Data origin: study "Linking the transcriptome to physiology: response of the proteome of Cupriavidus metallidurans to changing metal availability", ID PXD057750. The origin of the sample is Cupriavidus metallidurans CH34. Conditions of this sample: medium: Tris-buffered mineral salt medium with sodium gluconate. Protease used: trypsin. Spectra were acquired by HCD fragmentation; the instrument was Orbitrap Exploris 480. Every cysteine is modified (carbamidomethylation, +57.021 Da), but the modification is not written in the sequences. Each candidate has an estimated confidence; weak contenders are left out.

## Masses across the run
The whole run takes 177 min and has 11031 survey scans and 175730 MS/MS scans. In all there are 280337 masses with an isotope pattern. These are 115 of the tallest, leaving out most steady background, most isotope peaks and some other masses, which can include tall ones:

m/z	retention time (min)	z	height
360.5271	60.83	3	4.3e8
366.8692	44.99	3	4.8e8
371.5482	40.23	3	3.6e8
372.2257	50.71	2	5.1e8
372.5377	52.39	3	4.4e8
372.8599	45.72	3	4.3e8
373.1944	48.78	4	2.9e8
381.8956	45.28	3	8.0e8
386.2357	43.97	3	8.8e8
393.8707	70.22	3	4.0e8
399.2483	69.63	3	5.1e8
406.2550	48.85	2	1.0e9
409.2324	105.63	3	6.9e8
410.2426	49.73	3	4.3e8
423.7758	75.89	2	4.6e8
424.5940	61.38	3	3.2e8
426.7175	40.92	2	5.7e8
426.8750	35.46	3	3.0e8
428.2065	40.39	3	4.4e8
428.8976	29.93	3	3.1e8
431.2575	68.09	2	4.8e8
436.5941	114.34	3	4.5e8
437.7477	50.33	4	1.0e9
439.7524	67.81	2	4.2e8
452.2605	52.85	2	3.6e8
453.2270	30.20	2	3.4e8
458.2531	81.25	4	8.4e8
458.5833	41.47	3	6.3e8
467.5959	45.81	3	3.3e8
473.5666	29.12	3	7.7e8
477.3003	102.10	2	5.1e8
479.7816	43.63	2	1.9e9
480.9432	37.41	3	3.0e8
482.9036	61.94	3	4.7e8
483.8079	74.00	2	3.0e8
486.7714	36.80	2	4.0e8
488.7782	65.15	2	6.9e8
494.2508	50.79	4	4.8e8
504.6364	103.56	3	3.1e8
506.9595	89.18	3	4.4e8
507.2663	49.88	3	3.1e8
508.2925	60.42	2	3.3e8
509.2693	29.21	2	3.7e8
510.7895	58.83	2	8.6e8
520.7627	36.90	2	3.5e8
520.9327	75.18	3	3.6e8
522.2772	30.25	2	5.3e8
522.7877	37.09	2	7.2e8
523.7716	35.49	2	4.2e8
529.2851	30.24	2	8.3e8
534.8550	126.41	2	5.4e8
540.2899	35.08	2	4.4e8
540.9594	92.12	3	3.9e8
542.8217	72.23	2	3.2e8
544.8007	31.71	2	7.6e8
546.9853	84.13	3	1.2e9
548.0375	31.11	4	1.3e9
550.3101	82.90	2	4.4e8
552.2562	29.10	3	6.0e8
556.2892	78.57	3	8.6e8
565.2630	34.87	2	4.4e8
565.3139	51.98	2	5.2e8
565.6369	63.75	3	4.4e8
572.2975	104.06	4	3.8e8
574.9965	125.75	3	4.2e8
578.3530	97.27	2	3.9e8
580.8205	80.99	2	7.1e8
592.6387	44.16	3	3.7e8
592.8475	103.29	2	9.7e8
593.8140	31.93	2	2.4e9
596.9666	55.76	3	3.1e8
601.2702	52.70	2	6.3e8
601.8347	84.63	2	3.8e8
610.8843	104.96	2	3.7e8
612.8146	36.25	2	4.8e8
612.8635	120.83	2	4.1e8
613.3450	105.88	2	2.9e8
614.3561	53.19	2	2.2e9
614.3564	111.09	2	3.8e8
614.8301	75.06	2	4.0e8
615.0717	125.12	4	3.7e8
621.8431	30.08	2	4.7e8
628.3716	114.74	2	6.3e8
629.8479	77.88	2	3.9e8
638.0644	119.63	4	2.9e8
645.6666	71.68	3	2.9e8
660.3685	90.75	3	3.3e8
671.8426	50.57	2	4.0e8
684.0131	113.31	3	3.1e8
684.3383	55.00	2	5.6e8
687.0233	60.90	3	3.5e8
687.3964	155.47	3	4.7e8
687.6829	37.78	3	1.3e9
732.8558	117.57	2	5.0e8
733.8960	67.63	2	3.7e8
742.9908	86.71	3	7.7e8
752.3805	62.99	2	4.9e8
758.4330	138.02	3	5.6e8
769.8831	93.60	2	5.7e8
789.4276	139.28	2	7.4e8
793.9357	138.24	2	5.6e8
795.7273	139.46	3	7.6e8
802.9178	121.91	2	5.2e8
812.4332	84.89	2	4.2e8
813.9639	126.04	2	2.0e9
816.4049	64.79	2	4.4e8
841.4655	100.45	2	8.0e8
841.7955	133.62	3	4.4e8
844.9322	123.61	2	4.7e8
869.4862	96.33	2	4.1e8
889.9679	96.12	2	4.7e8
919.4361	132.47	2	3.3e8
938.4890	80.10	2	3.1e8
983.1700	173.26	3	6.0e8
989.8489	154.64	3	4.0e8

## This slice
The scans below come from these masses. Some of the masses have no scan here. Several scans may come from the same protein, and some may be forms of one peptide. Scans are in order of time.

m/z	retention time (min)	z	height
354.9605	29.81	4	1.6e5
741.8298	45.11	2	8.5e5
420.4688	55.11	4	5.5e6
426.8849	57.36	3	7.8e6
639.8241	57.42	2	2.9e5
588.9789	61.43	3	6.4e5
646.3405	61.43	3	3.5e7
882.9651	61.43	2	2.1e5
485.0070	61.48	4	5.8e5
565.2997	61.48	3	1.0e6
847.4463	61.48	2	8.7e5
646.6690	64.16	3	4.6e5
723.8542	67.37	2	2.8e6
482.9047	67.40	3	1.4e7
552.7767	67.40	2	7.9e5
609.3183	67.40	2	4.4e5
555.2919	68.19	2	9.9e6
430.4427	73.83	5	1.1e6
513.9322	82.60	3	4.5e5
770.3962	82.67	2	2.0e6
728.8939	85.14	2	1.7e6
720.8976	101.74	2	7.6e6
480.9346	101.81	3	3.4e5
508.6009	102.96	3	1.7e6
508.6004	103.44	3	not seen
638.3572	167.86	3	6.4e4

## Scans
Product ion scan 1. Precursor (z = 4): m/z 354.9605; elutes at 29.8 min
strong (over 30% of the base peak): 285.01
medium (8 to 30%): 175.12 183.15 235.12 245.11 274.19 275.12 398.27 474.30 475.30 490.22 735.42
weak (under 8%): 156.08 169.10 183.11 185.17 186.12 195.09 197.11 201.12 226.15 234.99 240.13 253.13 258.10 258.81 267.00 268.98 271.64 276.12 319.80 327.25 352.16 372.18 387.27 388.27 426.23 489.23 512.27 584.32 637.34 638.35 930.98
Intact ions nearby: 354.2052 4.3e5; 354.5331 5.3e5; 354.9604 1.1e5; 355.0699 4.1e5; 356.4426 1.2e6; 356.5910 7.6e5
Peak annotations: nothing assigned
Top hit: none found

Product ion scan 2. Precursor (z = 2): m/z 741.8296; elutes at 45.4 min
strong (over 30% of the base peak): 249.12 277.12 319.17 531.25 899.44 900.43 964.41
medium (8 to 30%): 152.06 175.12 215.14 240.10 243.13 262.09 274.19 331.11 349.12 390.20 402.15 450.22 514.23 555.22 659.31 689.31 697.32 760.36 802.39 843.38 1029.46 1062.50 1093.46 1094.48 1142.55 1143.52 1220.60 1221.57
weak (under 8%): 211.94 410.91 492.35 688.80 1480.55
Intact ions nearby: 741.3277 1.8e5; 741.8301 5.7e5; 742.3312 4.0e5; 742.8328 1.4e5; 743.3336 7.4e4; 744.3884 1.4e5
Peak annotations:
277.12	b_2
531.25	y_5
319.17	y_3
249.12	a_2
964.41	y_9
1029.46	y_10-64
760.36	y_7
1142.55	y_11-64
1093.46	y_10
243.13	int(EL)
175.12	y_1
659.31	y_6
390.20	b_3
514.23	y_5-17
215.14	int(EL-28)
Top hit: FELEGM(+15.99)TQPDGSR, high, 99%

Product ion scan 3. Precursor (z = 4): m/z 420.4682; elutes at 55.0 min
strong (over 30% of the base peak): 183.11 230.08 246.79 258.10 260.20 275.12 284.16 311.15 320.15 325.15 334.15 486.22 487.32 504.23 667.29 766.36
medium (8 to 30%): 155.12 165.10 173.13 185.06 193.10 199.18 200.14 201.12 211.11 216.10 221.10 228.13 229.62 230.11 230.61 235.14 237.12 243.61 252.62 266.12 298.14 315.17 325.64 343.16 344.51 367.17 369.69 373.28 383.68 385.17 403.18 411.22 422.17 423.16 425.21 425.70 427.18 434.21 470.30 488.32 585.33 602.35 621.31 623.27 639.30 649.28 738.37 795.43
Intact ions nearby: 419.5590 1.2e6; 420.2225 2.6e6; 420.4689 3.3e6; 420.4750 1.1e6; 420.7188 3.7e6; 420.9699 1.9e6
Peak annotations: nothing assigned
Top hit: not identified

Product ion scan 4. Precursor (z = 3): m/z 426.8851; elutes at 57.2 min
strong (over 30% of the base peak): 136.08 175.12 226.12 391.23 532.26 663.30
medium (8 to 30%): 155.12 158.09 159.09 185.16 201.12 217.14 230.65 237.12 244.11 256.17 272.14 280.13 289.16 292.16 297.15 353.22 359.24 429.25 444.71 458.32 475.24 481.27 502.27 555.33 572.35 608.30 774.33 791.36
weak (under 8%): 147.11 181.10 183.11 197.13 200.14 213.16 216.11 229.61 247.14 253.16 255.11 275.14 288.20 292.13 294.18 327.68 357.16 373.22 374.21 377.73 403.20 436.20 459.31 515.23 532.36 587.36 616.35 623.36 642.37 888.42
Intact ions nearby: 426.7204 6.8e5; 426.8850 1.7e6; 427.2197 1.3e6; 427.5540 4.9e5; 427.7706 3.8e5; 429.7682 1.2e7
Peak annotations:
532.26	y_4
136.08	immonium Y
663.30	y_5
175.12	y_1
391.23	b_3
226.12	int(PQ)
289.16	y_2
292.16	b_2
475.24	y_3
272.14	y_2-17
159.09	immonium W
774.33	y_6-17
791.36	y_6
244.11	int(GW)
444.71	y_7^2+
158.09	y_1-17
888.42	y_7
275.14	b_2-17
216.11	int(GW-28)
373.22	b_3-18
229.61	y_3-17^2+
616.35	b_5
197.13	int(VP)
436.20	y_7-17^2+
374.21	b_3-17
515.23	y_4-17
357.16	int(PQM)
Top hit: YKVPQMGWNR, high, 99%

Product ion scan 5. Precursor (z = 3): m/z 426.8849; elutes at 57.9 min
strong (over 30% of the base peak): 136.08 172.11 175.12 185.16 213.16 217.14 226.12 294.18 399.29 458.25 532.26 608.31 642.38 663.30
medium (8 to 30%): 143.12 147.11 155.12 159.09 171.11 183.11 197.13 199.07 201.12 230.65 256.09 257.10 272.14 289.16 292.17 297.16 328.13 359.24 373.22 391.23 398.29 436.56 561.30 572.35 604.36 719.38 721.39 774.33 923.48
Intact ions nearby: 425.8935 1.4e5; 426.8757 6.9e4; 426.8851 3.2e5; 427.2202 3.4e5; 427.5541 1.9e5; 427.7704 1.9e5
Same precursor as scan 4. The peaks in common include that scan's b_2, b_3, y_1, y_2, y_4 and y_5.
Peak annotations:
532.26	y_4
136.08	immonium Y
175.12	y_1
663.30	y_5
289.16	y_2
391.23	b_3
292.17	b_2
159.09	immonium W
774.33	y_6-17
373.22	b_3-18
272.14	y_2-17
Top hit: YKVPQMGWNR, high, 99%

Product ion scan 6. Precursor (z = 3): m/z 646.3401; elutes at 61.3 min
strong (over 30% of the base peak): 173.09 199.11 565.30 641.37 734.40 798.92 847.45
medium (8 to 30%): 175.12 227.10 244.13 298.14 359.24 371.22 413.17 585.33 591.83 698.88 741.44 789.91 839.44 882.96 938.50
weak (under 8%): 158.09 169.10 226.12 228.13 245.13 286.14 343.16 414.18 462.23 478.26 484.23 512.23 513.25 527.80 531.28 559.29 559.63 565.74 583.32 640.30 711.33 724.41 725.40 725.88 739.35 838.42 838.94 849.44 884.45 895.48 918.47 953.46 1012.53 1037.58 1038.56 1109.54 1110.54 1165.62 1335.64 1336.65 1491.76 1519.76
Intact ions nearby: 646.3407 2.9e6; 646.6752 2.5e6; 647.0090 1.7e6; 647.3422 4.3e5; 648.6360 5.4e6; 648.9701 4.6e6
Peak annotations:
173.09	b_2
847.45	y_15^2+
734.40	y_13^2+
798.92	y_14^2+
641.37	y_11^2+
565.30	y_15^3+
199.11	int(PE-28)
227.10	int(PE)
371.22	y_6^2+
175.12	y_1
698.88	y_12^2+
882.96	y_16^2+
741.44	y_6
244.13	b_3
413.17	int(PEAD)
359.24	y_3
585.33	y_5
591.83	y_10^2+
789.91	y_14-18^2+
839.44	y_7-17
298.14	int(APE)
938.50	y_8-17
169.10	int(AP)
1037.58	y_9-17
838.94	y_15-17^2+
527.80	y_9^2+
724.41	y_6-17
512.23	int(PEADV)
228.13	int(VQ)
478.26	y_8^2+
226.12	b_3-18
158.09	y_1-17
1336.65	b_13-17 isotope
1335.64	b_13-17
583.32	y_10-17^2+
286.14	int(ADV)
Top hit: TAAPEADVQVVDRPEAIR, high, 99%

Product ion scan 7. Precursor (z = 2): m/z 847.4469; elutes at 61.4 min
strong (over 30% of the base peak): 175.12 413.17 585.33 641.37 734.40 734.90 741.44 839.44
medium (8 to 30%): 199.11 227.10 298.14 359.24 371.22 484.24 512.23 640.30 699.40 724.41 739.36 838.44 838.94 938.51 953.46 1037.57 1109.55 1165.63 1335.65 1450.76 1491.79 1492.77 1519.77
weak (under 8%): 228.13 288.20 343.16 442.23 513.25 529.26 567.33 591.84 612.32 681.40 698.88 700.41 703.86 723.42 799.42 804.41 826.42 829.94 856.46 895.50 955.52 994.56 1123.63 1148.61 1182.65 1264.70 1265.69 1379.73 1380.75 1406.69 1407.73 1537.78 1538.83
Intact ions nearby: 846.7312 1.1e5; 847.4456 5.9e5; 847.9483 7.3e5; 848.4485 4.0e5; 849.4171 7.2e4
Against scan 6, the neutral mass is about 243.12 Da lighter. Recurring here: scan 6's y_1, y_3, y_5, y_6, y_10^2+, y_11^2+, y_12^2+ and y_13^2+.
Peak annotations:
641.37	y_11^2+
175.12	y_1
741.44	y_6
413.17	b_4
585.33	y_5
839.44	y_7-17
734.90	y_13^2+ isotope
734.40	y_13^2+
838.94	p-17^2+
227.10	b_2
953.46	b_9
359.24	y_3
512.23	b_5
298.14	b_3
938.51	y_8-17
199.11	a_2
838.44	b_8
724.41	y_6-17
640.30	b_6
1491.79	a_14
1037.57	y_9-17
1165.63	y_10-17
1335.65	b_12
1519.77	b_14
484.24	a_5
1109.55	b_10
739.36	b_7
1450.76	y_13-17
1406.69	b_13
856.46	y_7
1264.70	y_11-17
955.52	y_8
591.84	y_10^2+
228.13	int(VQ)
698.88	y_12^2+
1182.65	y_10
1379.73	y_12-17
288.20	y_2
442.23	int(DVQV)
723.42	y_6-18
343.16	int(DVQ)
703.86	b_13^2+
567.33	y_5-18
Top hit: PEADVQVVDRPEAIR, high, 99%

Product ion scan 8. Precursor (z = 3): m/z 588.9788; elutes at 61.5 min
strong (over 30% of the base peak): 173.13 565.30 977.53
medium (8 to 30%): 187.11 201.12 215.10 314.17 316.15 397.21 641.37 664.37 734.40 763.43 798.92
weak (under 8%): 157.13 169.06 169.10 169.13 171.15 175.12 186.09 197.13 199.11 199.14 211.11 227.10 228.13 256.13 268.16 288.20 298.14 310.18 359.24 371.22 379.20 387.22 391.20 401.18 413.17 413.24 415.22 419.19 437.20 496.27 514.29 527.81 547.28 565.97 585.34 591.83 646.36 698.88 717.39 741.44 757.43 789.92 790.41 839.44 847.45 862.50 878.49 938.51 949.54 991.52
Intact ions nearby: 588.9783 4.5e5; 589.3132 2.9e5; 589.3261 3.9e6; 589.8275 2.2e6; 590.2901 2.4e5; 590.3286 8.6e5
Relative to scan 7, this peptide measures about 71.04 Da heavier. Shared peaks include that scan's y_2, y_3, y_5, y_6, y_10^2+, y_11^2+, y_12^2+ and y_13^2+. Moved by the same mass: scan 7's b_2 to 298.14 (b_3 here).
Peak annotations:
565.30	y_15^3+
798.92	y_14^2+
734.40	y_13^2+
314.17	int(VVD)
641.37	y_11^2+
371.22	y_6^2+
169.10	b_2
175.12	y_1
698.88	y_12^2+
298.14	b_3
591.83	y_10^2+
790.41	y_14-17^2+
789.92	y_14-18^2+
585.34	y_5
413.17	int(PEAD)
847.45	y_15^2+
359.24	y_3
741.44	y_6
839.44	y_7-17
938.51	y_8-17
527.81	y_9^2+
288.20	y_2
Top hit: APEADVQVVDRPEAIR, high, 99%

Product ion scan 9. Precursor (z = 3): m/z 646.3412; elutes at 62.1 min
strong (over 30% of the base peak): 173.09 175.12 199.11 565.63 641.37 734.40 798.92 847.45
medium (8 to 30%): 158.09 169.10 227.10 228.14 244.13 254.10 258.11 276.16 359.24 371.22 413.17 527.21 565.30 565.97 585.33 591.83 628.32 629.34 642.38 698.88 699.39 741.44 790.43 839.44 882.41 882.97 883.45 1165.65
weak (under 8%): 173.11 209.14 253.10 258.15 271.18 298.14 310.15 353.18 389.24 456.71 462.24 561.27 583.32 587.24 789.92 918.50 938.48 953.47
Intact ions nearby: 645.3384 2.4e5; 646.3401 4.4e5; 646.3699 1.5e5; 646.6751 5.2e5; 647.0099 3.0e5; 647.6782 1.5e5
Same precursor as scan 6. The peaks in common include that scan's y_10^2+, y_11^2+, y_12^2+, y_13^2+, y_14^2+, y_15^2+, y_15^3+ and y_16^2+.
Peak annotations:
173.09	b_2
847.45	y_15^2+
734.40	y_13^2+
798.92	y_14^2+
175.12	y_1
199.11	int(PE-28)
565.63	y_15^3+ isotope
641.37	y_11^2+
371.22	y_6^2+
698.88	y_12^2+
565.30	y_15^3+
227.10	int(PE)
882.97	y_16^2+
591.83	y_10^2+
244.13	b_3
741.44	y_6
359.24	y_3
413.17	int(PEAD)
228.14	int(VQ)
839.44	y_7-17
585.33	y_5
169.10	int(AP)
158.09	y_1-17
583.32	y_10-17^2+
271.18	y_2-17
789.92	y_14-18^2+
Top hit: TAAPEADVQVVDRPEAIR, high, 99%

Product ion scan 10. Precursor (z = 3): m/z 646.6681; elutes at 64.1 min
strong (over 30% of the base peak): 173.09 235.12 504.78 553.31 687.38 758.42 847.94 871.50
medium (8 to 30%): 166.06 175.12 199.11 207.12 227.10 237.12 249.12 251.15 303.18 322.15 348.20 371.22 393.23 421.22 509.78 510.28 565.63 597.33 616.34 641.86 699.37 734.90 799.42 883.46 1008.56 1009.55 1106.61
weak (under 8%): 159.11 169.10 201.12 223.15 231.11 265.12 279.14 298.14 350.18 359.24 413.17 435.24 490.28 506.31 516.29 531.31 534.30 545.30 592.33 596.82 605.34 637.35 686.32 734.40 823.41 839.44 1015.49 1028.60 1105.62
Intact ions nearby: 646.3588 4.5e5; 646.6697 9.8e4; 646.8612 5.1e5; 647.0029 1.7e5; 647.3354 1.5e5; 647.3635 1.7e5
Relative to scan 9, this peptide measures about 0.98 Da heavier. The peaks in common include that scan's b_2, y_1, y_3 and y_6^2+. Shifted by that mass, divided by the ion's charge: scan 9's y_10^2+ to 592.33, y_11^2+ to 641.86, y_12^2+ to 699.37, y_13^2+ to 734.90, y_14^2+ to 799.42.
Peak annotations:
173.09	b_2
847.94	y_15^2+
175.12	y_1
799.42	y_14^2+
734.90	y_13^2+
565.63	y_15^3+
641.86	y_11^2+
883.46	y_16^2+
371.22	y_6^2+
699.37	y_12^2+
839.44	y_7-17
592.33	y_10^2+
359.24	y_3
Top hit: TAAPEADVQ(+0.98)VVDRPEAIR, fairly high, 95%

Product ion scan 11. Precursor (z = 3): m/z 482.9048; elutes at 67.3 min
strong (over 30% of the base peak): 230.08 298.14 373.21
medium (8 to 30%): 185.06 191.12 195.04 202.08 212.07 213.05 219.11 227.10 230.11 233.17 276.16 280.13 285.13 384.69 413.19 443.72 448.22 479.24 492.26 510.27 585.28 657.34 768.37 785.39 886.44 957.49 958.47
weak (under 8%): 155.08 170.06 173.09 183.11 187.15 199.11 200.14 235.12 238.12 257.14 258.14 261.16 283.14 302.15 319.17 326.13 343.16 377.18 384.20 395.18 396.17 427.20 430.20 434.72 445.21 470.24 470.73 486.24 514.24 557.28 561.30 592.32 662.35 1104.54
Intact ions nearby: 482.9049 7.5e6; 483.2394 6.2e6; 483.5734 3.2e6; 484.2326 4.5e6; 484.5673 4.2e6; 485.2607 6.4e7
Peak annotations:
230.08	b_2
373.21	y_3
191.12	int(FA-28)
886.44	y_7
657.34	y_5
202.08	a_2
213.05	b_2-17
212.07	b_2-18
219.11	int(FA)
957.49	y_8
443.72	y_7^2+
785.39	y_6
510.27	y_4
233.17	int(IF-28)
227.10	int(PE)
492.26	y_4-18
413.19	int(QFH)
768.37	y_6-17
479.24	y_8^2+
230.11	int(TQ)
384.69	y_6-17^2+
276.16	y_2
285.13	int(FH)
343.16	b_3
514.24	int(TQFH)
258.14	y_2-18
261.16	int(IF)
384.20	y_6-18^2+
173.09	int(AT)
470.24	y_8-18^2+
155.08	int(AT-18)
326.13	b_3-17
235.12	int(HP)
257.14	int(FH-28)
199.11	int(PE-28)
1104.54	y_9
470.73	y_8-17^2+
377.18	int(TQF)
434.72	y_7-18^2+
Top hit: DNIFATQFHPEK, high, 99%

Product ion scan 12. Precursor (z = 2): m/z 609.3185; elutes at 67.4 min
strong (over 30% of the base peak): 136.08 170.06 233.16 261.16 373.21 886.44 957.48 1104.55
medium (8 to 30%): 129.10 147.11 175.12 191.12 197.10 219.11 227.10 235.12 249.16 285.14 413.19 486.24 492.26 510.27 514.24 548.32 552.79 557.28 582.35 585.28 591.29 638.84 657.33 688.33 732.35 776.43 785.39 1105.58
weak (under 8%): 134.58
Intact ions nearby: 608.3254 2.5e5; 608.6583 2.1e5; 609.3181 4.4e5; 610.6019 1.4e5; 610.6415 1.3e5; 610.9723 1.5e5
Compared with scan 11, this peptide measures about 229.07 Da lighter. The two peak together, so the shorter may have broken off the longer in the ion source. Shared peaks include scan 11's y_3, y_4, y_5, y_6, y_7, y_8 and y_9.
Peak annotations:
233.16	a_2
957.48	y_8
373.21	y_3
261.16	b_2
886.44	y_7
1104.55	y_9
129.10	y_1-18
510.27	y_4
514.24	int(TQFH)
147.11	y_1
492.26	y_4-18
235.12	int(HP)
785.39	y_6
219.11	int(FA)
285.14	int(FH)
657.33	y_5
191.12	int(FA-28)
227.10	int(PE)
413.19	int(QFH)
Top hit: IFATQFHPEK, high, 99%

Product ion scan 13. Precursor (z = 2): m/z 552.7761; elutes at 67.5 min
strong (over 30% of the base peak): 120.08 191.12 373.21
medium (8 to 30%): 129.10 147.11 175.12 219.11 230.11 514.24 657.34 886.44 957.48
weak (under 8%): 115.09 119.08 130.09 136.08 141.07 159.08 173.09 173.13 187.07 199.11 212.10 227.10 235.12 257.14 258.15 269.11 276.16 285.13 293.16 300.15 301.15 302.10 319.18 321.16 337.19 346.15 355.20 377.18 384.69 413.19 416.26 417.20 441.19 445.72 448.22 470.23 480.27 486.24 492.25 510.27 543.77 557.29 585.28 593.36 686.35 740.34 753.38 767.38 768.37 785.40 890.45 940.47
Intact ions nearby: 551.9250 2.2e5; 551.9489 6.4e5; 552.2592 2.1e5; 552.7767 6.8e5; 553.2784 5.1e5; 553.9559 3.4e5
Against scan 12, this peptide measures about 113.08 Da lighter. The two peak together, so the shorter may have broken off the longer in the ion source. Shared peaks include that scan's y_1, y_3, y_4, y_5, y_6, y_7 and y_8.
Peak annotations:
120.08	immonium F
373.21	y_3
191.12	a_2
219.11	b_2
886.44	y_7
147.11	y_1
657.34	y_5
514.24	int(TQFH)
129.10	y_1-18
230.11	int(TQ)
957.48	y_8
510.27	y_4
227.10	int(PE)
492.25	y_4-18
130.09	y_1-17
785.40	y_6
276.16	y_2
768.37	y_6-17
285.13	int(FH)
413.19	int(QFH)
199.11	int(PE-28)
235.12	int(HP)
257.14	int(FH-28)
258.15	y_2-18
173.09	int(AT)
355.20	y_3-18
301.15	int(ATQ)
377.18	int(TQF)
470.23	y_8-18^2+
212.10	int(TQ-18)
448.22	b_4
543.77	p-18^2+
384.69	y_6-17^2+
767.38	y_6-18
Top hit: FATQFHPEK, high, 99%

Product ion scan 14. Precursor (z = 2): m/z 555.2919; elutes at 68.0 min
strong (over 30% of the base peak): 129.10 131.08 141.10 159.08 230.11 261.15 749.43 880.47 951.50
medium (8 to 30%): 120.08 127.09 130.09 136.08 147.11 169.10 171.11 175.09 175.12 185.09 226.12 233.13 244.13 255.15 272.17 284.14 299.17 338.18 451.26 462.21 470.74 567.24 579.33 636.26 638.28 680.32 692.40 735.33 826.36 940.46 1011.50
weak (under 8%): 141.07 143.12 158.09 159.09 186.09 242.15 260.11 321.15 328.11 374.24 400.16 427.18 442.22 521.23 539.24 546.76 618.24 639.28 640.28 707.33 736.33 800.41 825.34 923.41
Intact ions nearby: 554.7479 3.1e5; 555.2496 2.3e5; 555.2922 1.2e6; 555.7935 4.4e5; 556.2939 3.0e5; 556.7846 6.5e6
Peak annotations:
749.43	y_6
159.08	b_2
131.08	a_2
230.11	b_3
880.47	y_7
951.50	y_8
175.12	y_1
579.33	y_4
692.40	y_5
451.26	y_3
136.08	immonium Y
338.18	y_2
171.11	int(GL)
299.17	int(GLQ)
141.07	b_2-18
260.11	int(AMG)
143.12	int(GL-28)
242.15	int(LQ)
321.15	y_2-17
158.09	y_1-17
400.16	b_5-18
Top hit: SAAMGLQLYR, high, 99%

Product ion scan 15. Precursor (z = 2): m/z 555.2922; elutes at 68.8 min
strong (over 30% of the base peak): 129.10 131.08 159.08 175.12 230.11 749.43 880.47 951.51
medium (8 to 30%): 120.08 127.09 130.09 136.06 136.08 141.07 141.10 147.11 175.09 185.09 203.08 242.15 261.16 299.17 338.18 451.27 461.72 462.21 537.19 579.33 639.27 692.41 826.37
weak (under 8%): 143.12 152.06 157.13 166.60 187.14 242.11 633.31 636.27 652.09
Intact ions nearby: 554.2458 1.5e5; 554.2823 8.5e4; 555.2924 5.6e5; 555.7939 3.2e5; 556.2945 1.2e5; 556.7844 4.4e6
Same precursor as scan 14. Recurring here: that scan's y_1, y_2, y_3, y_4, y_5, y_6, y_7 and y_8.
Peak annotations:
749.43	y_6
159.08	b_2
131.08	a_2
230.11	b_3
880.47	y_7
951.51	y_8
175.12	y_1
579.33	y_4
136.08	immonium Y
175.09	int(AM-28)
203.08	int(AM)
692.41	y_5
451.27	y_3
141.07	b_2-18
338.18	y_2
299.17	int(GLQ)
Top hit: SAAMGLQLYR, high, 99%

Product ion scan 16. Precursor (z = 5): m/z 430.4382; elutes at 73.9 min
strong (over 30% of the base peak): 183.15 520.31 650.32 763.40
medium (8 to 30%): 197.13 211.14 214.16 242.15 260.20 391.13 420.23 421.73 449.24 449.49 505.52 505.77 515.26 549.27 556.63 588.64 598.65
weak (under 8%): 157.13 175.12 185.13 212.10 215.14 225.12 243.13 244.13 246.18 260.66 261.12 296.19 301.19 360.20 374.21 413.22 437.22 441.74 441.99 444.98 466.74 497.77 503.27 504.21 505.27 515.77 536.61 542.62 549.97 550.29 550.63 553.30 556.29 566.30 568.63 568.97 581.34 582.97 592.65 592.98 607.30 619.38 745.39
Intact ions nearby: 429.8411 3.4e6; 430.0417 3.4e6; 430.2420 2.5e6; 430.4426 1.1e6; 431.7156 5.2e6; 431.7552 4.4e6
Peak annotations: nothing assigned
Top hit: unknown

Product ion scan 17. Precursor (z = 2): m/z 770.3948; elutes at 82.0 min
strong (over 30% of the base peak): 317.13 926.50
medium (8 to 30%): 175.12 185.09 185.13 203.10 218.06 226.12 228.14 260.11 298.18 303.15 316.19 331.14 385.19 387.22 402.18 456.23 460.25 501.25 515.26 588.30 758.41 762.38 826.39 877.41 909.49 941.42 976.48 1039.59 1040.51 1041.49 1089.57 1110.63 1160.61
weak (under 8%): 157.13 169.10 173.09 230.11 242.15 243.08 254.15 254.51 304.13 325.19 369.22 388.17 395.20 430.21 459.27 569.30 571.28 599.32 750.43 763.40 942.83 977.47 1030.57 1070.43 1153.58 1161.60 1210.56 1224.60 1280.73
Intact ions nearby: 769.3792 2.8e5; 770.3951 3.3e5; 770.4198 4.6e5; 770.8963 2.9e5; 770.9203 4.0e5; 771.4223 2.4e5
Peak annotations:
976.48	y_9-64
877.41	y_8-64
387.22	b_4
203.10	b_2
1089.57	y_10-64
298.18	b_3-18
316.19	b_3
1160.61	y_11-64
941.42	y_8
185.09	b_2-18
175.12	y_1
826.39	y_7
369.22	b_4-18
1224.60	y_11
459.27	y_4
Top hit: TTIAIVDYGM(+15.99)GNLR, high, 99%
Looks chimeric with: VCGIALPAGLQNAQK [z=2] - b_2 260.11, b_3 317.13, b_4 430.21, y_4 460.25, b_5 501.25, y_9 926.50, y_10 1039.59, y_11 1110.63, y_13 1280.73

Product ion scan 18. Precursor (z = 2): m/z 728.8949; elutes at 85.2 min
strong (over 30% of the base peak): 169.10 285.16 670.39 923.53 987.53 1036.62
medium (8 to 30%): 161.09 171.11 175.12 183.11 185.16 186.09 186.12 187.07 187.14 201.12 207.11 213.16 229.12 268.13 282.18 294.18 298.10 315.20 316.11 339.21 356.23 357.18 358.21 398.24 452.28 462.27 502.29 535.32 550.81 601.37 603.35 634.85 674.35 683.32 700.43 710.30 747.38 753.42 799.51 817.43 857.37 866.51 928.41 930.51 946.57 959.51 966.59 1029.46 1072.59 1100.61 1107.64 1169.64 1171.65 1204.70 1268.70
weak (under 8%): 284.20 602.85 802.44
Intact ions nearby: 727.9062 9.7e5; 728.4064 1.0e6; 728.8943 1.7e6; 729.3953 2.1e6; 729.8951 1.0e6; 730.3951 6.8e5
Peak annotations:
670.39	y_6
923.53	y_9-64
987.53	y_9
817.43	y_7
1100.61	y_10
282.18	int(PAL)
175.12	y_1
753.42	y_7-64
634.85	y_12^2+
1204.70	y_12-64
1107.64	y_11-64
161.09	a_2
357.18	b_4
1171.65	y_11
268.13	b_3-18
452.28	int(PALGL)
1268.70	y_12
930.51	y_8
550.81	y_10^2+
603.35	y_12-64^2+ isotope
866.51	y_8-64
602.85	y_12-64^2+
284.20	int(LGL)
Top hit: STPALGLM(+15.99)PGEVIR, high, 99%

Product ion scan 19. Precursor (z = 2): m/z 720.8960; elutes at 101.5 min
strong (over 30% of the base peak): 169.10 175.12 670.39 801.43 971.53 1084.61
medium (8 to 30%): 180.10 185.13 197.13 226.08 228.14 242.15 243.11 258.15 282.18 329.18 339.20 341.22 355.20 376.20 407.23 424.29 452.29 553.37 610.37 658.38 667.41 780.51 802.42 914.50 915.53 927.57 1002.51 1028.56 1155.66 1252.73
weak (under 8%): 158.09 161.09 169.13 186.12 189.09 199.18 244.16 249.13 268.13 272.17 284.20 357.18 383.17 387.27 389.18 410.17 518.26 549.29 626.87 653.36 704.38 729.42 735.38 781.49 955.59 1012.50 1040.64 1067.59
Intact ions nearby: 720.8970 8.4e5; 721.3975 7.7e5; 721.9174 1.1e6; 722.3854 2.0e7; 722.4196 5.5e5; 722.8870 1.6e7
Against scan 18, this peptide measures about 16.00 Da lighter. Shared peaks include that scan's b_4, y_1 and y_6. Moved by the same mass: that scan's y_7 to 801.43, y_8 to 914.50, y_9 to 971.53, y_10 to 1084.61, y_11 to 1155.66.
Peak annotations:
971.53	y_9
670.39	y_6
169.10	int(PA)
801.43	y_7
175.12	y_1
1084.61	y_10
914.50	y_8
282.18	int(PAL)
1155.66	y_11
329.18	a_4
1252.73	y_12
339.20	int(PALG)
452.29	int(PALGL)
258.15	a_3
185.13	int(AL)
242.15	int(ALG)
357.18	b_4
284.20	int(LGL)
1067.59	y_10-17
158.09	y_1-17
268.13	b_3-18
189.09	b_2
161.09	a_2
626.87	y_12^2+
387.27	y_3
653.36	y_6-17
Top hit: STPALGLMPGEVIR, high, 99%

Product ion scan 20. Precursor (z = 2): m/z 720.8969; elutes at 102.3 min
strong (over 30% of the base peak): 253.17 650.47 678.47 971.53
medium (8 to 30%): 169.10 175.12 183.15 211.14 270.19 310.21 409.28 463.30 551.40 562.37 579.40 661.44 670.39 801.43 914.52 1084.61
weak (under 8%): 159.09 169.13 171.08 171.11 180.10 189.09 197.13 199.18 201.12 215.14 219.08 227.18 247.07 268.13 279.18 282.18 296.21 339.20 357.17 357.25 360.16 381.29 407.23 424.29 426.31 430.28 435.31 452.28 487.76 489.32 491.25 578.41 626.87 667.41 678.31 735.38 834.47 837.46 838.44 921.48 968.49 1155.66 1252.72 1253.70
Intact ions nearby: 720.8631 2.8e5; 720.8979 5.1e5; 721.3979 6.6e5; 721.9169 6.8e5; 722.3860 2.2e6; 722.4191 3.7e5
Same precursor as scan 19. Recurring here: that scan's y_6, y_7, y_8, y_9, y_10, y_11, y_12 and y_12^2+.
Peak annotations:
971.53	y_9
670.39	y_6
270.19	y_2-18
801.43	y_7
175.12	y_1
1084.61	y_10
914.52	y_8
1155.66	y_11
282.18	int(PAL)
339.20	int(PALG)
357.17	b_4
1252.72	y_12
268.13	b_3-18
171.08	b_2-18
626.87	y_12^2+
189.09	b_2
Top hit: STPALGLMPGEVIR, high, 99%

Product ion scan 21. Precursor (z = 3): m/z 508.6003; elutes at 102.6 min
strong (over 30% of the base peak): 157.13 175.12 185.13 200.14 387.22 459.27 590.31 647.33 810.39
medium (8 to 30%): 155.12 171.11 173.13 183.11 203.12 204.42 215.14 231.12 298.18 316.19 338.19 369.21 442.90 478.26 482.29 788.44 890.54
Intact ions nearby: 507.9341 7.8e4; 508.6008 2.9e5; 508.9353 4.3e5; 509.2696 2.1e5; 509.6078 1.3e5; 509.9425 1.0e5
Compared with scan 17, the neutral mass is about 16.00 Da lighter. Recurring here: that scan's b_3, b_4, y_1 and y_4. Shifted by that mass: that scan's y_7 to 810.39.
Peak annotations:
459.27	y_4
647.33	y_6
157.13	int(IA-28)
387.22	b_4
590.31	y_5
185.13	int(IA)
810.39	y_7
175.12	y_1
369.21	b_4-18
298.18	b_3-18
316.19	b_3
215.14	int(TI)
482.29	b_5-18
Top hit: TTIAIVDYGMGNLR, high, 99%

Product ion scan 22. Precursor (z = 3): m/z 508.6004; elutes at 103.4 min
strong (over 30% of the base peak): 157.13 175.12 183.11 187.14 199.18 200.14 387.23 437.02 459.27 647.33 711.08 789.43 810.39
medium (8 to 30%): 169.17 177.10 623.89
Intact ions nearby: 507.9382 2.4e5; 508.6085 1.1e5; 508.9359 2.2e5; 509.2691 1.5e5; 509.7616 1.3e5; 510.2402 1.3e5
Same precursor as scan 21. The peaks in common include scan 21's b_4, y_1, y_4, y_6 and y_7.
Peak annotations:
459.27	y_4
647.33	y_6
810.39	y_7
387.23	b_4
175.12	y_1
Top hit: TTIAIVDYGMGNLR, fairly high, 90%

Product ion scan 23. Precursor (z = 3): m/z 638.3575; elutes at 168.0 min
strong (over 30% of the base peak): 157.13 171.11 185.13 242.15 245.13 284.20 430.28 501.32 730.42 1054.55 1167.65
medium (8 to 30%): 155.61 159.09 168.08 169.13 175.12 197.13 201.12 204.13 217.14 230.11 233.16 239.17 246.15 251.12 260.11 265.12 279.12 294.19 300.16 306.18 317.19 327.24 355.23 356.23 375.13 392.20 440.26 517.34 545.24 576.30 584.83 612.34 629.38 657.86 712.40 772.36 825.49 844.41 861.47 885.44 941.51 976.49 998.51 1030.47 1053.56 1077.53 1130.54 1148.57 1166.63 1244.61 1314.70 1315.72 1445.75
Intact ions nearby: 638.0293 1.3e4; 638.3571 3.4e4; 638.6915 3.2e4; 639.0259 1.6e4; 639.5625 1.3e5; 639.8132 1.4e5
Peak annotations: nothing assigned
Top hit: no peptide assigned

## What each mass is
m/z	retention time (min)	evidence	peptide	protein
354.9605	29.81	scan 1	not assigned	-
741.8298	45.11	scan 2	FELEGM(+15.99)TQPDGSR	hisH
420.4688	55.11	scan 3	not assigned	-
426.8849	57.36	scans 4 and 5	YKVPQMGWNR	hisH
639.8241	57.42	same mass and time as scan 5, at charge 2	YKVPQMGWNR	hisH
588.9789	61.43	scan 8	APEADVQVVDRPEAIR	hisH
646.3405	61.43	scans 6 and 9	TAAPEADVQVVDRPEAIR	hisH
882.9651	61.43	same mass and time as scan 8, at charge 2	APEADVQVVDRPEAIR	hisH
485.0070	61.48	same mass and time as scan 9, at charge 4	TAAPEADVQVVDRPEAIR	hisH
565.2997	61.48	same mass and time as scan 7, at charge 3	PEADVQVVDRPEAIR	hisH
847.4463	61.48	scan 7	PEADVQVVDRPEAIR	hisH
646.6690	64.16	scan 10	TAAPEADVQ(+0.98)VVDRPEAIR	hisH
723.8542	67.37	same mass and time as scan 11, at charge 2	DNIFATQFHPEK	hisH
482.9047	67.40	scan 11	DNIFATQFHPEK	hisH
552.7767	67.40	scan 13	FATQFHPEK	hisH
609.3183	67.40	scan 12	IFATQFHPEK	hisH
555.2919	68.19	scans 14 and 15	SAAMGLQLYR	hisH
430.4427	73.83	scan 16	not assigned	-
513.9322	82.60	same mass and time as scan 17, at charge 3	TTIAIVDYGM(+15.99)GNLR	hisH
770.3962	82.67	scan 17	TTIAIVDYGM(+15.99)GNLR	hisH
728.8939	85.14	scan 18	STPALGLM(+15.99)PGEVIR	hisH
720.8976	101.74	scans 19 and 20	STPALGLMPGEVIR	hisH
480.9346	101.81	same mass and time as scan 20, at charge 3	STPALGLMPGEVIR	hisH
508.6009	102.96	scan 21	TTIAIVDYGMGNLR	hisH
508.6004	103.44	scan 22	TTIAIVDYGMGNLR	hisH
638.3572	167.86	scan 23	not assigned	-

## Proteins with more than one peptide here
- Scans 2, 4, 5, 6, 7, 8, 9, 10, 11, 12, 13, 14, 15, 17, 18, 19, 20, 21 and 22: 11 peptides of Imidazole glycerol phosphate synthase subunit HisH (hisH, Q1LIB0). These scans cover residues 2-15, 23-40, 101-137 and 189-210 of its 217 residues.